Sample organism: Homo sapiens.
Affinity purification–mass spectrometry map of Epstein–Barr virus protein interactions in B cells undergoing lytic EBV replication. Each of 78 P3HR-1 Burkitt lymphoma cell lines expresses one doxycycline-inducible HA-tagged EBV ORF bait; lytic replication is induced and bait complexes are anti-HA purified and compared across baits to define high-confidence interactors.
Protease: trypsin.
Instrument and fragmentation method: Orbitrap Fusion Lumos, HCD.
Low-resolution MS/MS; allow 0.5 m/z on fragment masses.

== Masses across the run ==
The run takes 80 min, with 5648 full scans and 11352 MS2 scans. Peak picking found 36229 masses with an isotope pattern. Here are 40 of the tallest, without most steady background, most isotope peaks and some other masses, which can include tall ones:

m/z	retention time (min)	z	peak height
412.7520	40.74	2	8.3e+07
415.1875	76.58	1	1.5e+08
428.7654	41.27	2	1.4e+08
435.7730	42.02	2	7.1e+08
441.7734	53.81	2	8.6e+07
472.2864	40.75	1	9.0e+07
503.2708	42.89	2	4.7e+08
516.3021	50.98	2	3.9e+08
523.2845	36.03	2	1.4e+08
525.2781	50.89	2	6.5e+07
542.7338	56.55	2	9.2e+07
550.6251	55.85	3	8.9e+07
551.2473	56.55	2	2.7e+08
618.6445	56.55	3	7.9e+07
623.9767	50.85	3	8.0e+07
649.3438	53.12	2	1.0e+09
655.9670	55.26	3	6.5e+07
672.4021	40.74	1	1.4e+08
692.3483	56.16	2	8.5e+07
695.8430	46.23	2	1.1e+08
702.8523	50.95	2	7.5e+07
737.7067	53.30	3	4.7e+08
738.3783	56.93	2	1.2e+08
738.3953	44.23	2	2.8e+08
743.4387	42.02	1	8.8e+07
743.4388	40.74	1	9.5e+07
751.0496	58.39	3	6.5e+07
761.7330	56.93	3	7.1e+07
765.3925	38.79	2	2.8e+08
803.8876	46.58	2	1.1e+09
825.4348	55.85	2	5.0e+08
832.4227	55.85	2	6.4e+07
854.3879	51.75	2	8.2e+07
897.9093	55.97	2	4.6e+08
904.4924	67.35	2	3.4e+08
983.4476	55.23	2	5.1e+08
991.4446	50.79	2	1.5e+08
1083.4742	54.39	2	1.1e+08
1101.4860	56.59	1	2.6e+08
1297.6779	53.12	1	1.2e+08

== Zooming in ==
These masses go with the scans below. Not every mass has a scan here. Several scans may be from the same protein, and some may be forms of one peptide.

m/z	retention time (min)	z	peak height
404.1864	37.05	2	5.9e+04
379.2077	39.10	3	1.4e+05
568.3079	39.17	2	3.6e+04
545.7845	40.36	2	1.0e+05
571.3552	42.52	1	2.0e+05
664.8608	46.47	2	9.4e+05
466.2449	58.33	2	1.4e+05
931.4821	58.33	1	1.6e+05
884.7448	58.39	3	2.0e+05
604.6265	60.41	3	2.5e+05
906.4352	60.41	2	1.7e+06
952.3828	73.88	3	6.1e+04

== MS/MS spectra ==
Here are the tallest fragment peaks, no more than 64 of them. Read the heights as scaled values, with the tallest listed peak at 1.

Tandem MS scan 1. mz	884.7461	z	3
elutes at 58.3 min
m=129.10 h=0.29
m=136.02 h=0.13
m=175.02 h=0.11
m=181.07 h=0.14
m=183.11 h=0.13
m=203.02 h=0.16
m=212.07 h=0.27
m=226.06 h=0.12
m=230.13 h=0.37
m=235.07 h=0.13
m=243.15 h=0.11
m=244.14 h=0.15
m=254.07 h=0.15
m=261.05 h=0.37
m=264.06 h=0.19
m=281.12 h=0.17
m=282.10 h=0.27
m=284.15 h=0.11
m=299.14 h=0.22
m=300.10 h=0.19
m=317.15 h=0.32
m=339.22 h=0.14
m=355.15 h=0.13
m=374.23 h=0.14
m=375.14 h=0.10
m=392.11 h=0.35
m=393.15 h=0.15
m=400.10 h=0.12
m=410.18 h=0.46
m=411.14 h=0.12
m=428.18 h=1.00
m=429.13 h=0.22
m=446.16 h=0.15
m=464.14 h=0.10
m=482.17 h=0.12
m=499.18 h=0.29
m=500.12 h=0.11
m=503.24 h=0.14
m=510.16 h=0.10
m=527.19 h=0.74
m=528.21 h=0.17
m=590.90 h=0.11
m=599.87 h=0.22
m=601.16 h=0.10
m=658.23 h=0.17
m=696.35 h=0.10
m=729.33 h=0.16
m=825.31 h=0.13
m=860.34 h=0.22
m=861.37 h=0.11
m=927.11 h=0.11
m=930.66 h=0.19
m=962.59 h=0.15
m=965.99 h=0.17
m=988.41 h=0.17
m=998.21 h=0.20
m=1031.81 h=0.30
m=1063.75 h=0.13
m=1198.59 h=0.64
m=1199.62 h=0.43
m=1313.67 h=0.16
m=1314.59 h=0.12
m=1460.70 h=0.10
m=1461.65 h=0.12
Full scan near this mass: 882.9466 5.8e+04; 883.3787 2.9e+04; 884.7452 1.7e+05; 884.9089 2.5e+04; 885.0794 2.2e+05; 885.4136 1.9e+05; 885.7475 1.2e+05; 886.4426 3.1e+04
Marked peaks:
ion	m/z
y2 +NK	261.05
y3 +I	374.23
y4 +E	503.24
y7 +NQD	860.34
y8 +K	988.41
y10 +PL	1198.59
y10 2+	599.87
y11 +D	1313.67
y12 +F	1460.70
y16 2+	927.11
y17 2+ +A	962.59
y18 2+ +A	998.21
y19 2+ +M	1063.75
b4	428.18
b5 +V	527.19
b6 +M	658.23
y1-H2O	129.10
b2-H2O	181.07
b3-H2O	282.10
b4-H2O	410.18
b5-NH3	510.16
a4	400.10
a5	499.18
b7 or y6-NH3	729.33
b4 13C	429.13
b5 13C	528.21
y7 13C	861.37
y10 13C	1199.62
y11 13C	1314.59
Best candidate: [Gln->pyro-Glu]-QSTQVMAASM[Oxidation]SAFDPLKNQDEINK [99%]
Protein: Protein TFG (TFG, Q92734)

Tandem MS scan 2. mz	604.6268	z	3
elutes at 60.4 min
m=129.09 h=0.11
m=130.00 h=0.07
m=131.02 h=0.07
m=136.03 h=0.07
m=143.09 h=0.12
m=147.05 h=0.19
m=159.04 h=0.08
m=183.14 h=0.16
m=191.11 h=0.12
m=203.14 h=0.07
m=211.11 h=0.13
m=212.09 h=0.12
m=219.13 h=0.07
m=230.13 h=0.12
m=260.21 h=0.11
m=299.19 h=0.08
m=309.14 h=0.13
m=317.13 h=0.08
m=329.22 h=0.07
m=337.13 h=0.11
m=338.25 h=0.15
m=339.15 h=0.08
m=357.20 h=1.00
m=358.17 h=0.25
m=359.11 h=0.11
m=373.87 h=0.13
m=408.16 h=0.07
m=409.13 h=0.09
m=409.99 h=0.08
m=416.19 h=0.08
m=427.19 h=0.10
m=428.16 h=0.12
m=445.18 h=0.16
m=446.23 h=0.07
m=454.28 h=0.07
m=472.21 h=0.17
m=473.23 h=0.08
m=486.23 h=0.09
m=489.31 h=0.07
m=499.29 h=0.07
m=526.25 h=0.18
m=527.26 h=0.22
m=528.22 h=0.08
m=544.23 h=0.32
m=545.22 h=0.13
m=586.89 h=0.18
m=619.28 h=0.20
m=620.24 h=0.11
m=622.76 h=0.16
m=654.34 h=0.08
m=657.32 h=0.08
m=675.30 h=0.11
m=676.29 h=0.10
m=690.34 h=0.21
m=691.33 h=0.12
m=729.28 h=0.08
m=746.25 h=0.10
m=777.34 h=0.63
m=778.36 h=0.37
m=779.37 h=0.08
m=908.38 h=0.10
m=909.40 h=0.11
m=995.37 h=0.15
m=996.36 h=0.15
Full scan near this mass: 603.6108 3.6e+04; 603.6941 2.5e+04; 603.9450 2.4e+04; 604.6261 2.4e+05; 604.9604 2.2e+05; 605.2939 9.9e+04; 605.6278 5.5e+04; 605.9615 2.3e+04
Marked peaks:
ion	m/z
y1 +K	147.05
y2 +L	260.21
y3 +P	357.20
y4 +D	472.21
y5 +F	619.28
y6 +A	690.34
y7 +S	777.34
y8 +M	908.38
y9 +S	995.37
b3 +QST	317.13
b3 2+	159.04
b4 +Q	445.18
b5 +V	544.23
b6 +M	675.30
b7 +A	746.25
b8 2+ +A	409.13
y1-H2O	129.09
y4-H2O	454.28
y9-H2O 2+	489.31
b4-H2O	427.19
b4-NH3	428.16
b5-H2O	526.25
b6-H2O	657.32
b7-NH3	729.28
y3 13C	358.17
b5 13C	545.22
y6 13C	691.33
y7 13C	778.36
Best candidate: QSTQVMAASMSAFDPLK [99%]
Protein: Protein TFG (TFG, Q92734)

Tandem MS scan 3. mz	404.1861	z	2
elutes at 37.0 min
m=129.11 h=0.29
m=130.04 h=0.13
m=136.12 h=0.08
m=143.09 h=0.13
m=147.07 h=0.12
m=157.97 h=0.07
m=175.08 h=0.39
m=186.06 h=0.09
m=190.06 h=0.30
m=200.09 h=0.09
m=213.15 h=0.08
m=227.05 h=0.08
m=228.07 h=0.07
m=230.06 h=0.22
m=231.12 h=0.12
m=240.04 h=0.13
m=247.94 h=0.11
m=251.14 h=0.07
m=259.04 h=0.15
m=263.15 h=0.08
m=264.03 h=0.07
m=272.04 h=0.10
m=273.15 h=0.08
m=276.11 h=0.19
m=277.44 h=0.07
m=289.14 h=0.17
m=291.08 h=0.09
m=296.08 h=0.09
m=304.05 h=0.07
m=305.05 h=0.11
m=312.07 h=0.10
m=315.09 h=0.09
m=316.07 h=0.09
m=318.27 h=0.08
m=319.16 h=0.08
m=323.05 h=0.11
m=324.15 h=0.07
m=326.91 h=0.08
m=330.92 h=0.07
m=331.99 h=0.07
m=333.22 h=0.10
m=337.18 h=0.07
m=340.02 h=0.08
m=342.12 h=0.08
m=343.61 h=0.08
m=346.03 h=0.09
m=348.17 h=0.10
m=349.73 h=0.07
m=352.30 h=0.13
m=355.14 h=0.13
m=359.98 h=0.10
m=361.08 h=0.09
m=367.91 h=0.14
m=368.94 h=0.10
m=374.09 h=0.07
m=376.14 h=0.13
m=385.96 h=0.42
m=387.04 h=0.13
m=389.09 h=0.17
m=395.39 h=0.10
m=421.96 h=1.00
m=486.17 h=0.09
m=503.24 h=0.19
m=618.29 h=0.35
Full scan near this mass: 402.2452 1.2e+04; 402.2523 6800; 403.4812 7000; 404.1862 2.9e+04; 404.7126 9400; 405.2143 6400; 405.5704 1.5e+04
Marked peaks:
ion	m/z
y1 +K	147.07
y3 +QM[Oxidation]	421.96
y6 2+ +AAD	340.02
b2 +QA	200.09
b4 +AD	385.96
b4-H2O	367.91
b4 13C	387.04
Best candidate: QAADQM[Oxidation]K [80%]
Protein: Radixin (RDX, P35241), if the peptide is right

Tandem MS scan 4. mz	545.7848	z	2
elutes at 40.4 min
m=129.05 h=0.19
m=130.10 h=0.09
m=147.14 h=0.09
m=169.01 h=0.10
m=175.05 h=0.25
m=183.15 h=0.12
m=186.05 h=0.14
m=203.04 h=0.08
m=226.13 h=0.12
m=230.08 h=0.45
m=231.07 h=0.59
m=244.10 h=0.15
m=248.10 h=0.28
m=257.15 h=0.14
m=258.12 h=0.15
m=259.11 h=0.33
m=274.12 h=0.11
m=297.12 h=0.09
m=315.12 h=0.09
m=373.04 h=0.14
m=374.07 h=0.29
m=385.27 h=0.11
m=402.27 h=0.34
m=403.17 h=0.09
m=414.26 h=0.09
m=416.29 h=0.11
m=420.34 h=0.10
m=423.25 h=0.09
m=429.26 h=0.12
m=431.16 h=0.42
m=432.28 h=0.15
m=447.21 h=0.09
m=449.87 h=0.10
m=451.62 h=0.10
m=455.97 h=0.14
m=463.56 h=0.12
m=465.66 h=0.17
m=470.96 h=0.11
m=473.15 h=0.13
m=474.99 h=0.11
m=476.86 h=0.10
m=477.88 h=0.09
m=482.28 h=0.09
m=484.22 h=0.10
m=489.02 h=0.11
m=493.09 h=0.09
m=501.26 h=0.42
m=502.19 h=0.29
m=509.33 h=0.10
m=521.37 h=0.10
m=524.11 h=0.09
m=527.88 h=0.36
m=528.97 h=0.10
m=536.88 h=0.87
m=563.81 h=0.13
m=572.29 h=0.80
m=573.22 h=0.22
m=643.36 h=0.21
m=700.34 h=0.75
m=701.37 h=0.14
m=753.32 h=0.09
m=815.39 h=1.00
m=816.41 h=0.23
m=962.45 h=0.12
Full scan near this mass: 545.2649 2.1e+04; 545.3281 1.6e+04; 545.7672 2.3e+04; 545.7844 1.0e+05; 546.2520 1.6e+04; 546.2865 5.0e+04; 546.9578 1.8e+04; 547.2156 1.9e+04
Marked peaks:
ion	m/z
y1 +R	175.05
y2 +V	274.12
y3 +Q	402.27
y4 +V	501.26
y5 +A	572.29
y6 +A	643.36
y7 +G	700.34
y8 +D	815.39
y9 +F	962.45
y2-NH3	257.15
y4-NH3	484.22
b2-H2O	258.12
b2-NH3	259.11
b3-H2O	373.04
b3-NH3	374.07
b4-NH3	431.16
a2	248.10
prec-H2O 2+	536.88
y3 13C	403.17
b4-NH3 13C	432.28
y7 13C	701.37
y8 13C	816.41
Best candidate: QFDGAAVQVR [99%]
Protein: Advillin (AVIL, O75366)

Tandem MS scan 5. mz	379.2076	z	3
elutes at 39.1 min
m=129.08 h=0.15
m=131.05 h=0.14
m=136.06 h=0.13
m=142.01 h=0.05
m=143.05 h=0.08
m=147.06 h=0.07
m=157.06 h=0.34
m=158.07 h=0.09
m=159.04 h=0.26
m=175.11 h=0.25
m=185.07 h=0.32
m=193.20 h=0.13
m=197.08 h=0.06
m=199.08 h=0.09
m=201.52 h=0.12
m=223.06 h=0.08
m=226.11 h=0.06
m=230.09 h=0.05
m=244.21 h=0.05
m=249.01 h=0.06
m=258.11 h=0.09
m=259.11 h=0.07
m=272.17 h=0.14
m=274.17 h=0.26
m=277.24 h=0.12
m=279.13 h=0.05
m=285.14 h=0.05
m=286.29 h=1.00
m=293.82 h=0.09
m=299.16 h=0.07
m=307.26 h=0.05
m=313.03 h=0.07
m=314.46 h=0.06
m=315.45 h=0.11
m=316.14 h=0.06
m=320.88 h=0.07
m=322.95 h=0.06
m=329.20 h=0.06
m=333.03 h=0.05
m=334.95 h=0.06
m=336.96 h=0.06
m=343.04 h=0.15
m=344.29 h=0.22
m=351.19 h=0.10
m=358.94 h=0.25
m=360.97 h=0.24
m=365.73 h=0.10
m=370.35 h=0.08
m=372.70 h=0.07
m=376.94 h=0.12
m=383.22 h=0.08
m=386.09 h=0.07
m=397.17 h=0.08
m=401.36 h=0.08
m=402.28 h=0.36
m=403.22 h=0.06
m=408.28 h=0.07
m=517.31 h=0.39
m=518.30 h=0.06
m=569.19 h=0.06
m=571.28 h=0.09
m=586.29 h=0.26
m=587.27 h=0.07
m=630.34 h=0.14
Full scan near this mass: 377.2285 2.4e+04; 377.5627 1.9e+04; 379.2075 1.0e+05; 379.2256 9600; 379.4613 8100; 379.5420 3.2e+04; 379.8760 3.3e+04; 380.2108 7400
Marked peaks:
ion	m/z
y1 +R	175.11
y6 2+	383.22
b2 +KE	258.11
b5 +LQS	586.29
b5 2+	293.82
b6 2+ +D	351.19
y1-H2O	157.06
b5 13C	587.27
Best candidate: KELQSDFLR [90%]
Protein: General transcription factor II-I repeat domain-containing protein 1 (GTF2IRD1, Q9UHL9)

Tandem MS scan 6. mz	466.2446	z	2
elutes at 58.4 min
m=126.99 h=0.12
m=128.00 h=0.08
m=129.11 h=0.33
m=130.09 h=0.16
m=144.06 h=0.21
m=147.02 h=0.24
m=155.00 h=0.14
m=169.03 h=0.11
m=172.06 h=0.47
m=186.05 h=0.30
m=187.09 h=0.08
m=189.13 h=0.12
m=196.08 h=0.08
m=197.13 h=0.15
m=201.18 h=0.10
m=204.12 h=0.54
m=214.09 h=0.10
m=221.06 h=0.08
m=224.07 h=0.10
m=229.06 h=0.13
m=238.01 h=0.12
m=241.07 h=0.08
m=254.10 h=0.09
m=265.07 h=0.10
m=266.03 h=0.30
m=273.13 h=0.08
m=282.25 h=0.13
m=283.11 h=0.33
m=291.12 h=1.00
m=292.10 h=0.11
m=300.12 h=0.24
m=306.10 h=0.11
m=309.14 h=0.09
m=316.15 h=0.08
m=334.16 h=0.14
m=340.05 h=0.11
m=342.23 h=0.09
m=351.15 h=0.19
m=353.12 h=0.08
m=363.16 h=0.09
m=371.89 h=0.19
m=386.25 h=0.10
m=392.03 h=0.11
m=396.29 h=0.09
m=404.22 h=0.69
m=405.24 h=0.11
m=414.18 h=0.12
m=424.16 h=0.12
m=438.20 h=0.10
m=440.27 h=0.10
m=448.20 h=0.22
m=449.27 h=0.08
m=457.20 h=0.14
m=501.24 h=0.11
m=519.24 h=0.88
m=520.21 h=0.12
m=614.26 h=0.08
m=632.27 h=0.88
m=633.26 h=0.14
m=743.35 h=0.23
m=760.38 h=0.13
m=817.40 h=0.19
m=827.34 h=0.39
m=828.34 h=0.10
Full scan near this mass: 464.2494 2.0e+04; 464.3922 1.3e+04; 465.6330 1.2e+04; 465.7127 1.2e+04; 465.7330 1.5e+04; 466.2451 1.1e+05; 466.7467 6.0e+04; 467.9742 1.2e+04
Marked peaks:
ion	m/z
y1 +K	147.02
y2 +G	204.12
y3 +S	291.12
y4 +L	404.22
y5 +D	519.24
y6 +L	632.27
y7 +Q	760.38
y8 +G	817.40
b2 +NG	172.06
b3 +Q	300.12
y1-H2O	129.11
y2-H2O	186.05
y3-H2O	273.13
y4-H2O	386.25
y5-H2O	501.24
y7-NH3	743.35
b2-NH3	155.00
b3-NH3	283.11
a2	144.06
prec-H2O 2+	457.20
y4 13C	405.24
y5 13C	520.21
y6 13C	633.26
Best candidate: NGQLDLSGK [99%]
Protein: Protein TFG (TFG, Q92734)

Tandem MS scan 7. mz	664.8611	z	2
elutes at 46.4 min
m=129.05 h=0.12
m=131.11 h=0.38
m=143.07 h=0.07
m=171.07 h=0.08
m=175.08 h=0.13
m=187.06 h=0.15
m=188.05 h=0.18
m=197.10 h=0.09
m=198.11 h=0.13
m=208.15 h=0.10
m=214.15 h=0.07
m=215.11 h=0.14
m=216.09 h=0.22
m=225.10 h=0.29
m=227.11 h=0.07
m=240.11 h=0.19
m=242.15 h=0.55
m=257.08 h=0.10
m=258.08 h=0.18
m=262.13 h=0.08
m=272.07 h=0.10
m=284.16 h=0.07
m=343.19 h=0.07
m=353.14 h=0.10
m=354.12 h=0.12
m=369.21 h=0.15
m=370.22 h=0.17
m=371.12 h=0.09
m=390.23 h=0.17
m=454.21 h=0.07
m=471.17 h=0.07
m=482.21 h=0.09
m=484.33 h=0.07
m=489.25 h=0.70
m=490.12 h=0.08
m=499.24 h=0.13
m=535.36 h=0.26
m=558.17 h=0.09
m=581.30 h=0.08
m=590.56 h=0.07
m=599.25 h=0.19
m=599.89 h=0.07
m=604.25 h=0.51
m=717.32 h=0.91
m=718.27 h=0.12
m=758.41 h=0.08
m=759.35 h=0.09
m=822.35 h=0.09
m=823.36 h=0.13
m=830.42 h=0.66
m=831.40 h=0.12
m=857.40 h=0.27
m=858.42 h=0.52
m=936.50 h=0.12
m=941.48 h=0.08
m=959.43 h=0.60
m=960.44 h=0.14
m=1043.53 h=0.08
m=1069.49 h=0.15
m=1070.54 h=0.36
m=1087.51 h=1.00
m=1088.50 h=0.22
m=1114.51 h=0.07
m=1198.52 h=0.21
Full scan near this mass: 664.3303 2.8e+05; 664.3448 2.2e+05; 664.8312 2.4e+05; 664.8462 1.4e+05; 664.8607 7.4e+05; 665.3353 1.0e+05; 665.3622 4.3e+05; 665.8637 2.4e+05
Marked peaks:
ion	m/z
y1 +R	175.08
y2 +S	262.13
y3 +Q	390.23
y4 +V	489.25
y5 +D	604.25
y6 +L	717.32
y7 +I	830.42
y8 +E	959.43
y9 +Q	1087.51
b2 +LQ	242.15
b3 +Q	370.22
b4 +E	499.24
y8-H2O	941.48
y9-H2O	1069.49
y9-NH3	1070.54
y9-H2O 2+	535.36
y10-NH3	1198.52
b2-NH3	225.10
b3-NH3	353.14
b4-NH3	482.21
b7-H2O	822.35
b7-NH3	823.36
a2	214.15
y4 13C	490.12
y6 13C	718.27
y7 13C	831.40
y8 13C	960.44
y9 13C	1088.50
Best candidate: LQQEILDVQSR [99%]
Protein: Advillin (AVIL, O75366)

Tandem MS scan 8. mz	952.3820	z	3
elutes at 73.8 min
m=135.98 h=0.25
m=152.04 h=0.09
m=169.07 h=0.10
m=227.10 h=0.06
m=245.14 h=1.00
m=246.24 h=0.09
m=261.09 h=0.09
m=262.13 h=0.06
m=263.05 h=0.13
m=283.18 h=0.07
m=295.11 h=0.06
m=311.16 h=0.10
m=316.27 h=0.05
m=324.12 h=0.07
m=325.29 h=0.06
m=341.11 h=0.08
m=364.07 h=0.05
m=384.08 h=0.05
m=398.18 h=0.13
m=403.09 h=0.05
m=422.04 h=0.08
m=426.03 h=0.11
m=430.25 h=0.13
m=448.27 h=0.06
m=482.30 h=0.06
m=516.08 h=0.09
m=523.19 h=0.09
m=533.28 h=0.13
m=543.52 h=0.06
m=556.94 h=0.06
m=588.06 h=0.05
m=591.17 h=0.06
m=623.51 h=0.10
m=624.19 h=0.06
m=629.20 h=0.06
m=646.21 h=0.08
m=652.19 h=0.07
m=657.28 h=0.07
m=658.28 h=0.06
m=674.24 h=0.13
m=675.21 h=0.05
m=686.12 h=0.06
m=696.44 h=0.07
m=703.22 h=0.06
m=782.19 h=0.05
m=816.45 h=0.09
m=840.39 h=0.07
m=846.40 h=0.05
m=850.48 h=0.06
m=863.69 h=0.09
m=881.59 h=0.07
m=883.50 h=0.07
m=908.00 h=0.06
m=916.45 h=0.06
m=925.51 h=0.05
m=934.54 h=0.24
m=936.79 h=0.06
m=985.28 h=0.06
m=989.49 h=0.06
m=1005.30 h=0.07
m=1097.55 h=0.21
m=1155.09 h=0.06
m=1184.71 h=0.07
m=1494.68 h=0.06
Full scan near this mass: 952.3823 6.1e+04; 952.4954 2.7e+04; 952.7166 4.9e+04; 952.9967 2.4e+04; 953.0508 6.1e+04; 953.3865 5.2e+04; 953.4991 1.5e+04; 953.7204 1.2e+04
Marked peaks:
ion	m/z
y2 +PE	245.14
y3 +A	316.27
y5 +EA	516.08
b2 +DM[Oxidation]	263.05
b3 +Y	426.03
b4 +M	556.94
b5 +E	686.12
y2-H2O	227.10
y6-H2O	629.20
a3	398.18
imm Y	135.98
Best candidate: DM[Oxidation]YMESEGGDGYLAPENGYLMEAAPE [85%]
Protein: U1 small nuclear ribonucleoprotein 70 kDa (SNRNP70, P08621)

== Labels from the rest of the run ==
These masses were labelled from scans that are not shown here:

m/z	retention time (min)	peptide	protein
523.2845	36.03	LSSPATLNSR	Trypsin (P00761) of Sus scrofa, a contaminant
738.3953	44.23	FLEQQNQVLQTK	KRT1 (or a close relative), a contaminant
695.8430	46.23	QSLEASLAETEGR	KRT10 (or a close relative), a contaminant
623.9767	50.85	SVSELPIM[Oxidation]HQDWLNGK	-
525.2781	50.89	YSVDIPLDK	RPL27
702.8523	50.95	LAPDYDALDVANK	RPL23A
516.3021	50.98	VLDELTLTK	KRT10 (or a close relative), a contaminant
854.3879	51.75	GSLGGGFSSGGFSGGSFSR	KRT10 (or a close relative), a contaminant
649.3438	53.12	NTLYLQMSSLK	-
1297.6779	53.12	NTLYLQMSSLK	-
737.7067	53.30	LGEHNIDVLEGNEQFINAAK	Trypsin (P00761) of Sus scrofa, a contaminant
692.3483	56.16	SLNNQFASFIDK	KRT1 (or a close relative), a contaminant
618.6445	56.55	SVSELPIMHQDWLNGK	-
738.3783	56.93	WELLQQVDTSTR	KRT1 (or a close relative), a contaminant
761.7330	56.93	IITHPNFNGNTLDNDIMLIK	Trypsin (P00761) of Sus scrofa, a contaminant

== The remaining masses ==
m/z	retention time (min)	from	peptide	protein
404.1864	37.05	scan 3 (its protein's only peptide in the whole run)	QAADQM[Oxidation]K (uncertain)	RDX, if the peptide is right (rests on one peptide)
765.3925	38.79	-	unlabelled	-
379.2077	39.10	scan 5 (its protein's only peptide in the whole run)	KELQSDFLR	GTF2IRD1 (rests on one peptide)
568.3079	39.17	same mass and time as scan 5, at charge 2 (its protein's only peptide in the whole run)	KELQSDFLR	GTF2IRD1 (rests on one peptide)
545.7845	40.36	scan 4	QFDGAAVQVR	AVIL
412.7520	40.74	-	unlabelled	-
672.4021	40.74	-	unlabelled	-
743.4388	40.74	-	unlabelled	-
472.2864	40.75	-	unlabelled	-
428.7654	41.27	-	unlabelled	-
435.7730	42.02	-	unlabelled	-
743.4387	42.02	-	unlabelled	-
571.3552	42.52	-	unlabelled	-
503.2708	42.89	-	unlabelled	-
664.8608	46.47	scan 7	LQQEILDVQSR	AVIL
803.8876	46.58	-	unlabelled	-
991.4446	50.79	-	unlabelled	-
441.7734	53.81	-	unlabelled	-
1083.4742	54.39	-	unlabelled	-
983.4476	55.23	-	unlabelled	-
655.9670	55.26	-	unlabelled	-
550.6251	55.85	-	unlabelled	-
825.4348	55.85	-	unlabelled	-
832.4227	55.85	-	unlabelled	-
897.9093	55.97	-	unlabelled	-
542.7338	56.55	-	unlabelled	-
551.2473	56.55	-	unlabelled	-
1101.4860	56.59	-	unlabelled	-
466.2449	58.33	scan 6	NGQLDLSGK	TFG
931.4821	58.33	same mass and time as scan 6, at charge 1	NGQLDLSGK	TFG
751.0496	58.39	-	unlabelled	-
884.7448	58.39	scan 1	[Gln->pyro-Glu]-QSTQVMAASM[Oxidation]SAFDPLKNQDEINK	TFG
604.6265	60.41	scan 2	QSTQVMAASMSAFDPLK	TFG
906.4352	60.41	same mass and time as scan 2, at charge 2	QSTQVMAASMSAFDPLK	TFG
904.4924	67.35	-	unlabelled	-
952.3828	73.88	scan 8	DM[Oxidation]YMESEGGDGYLAPENGYLMEAAPE	SNRNP70
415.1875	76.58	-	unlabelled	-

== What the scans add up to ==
- Scans 1, 2 and 6: 3 peptides of Protein TFG (TFG, Q92734). These scans cover residues 2-10 and 156-179 of its 400 residues.
- Scans 4 and 7: 2 peptides of Advillin (AVIL, O75366). These scans cover residues 466-475 and 607-617 of its 819 residues.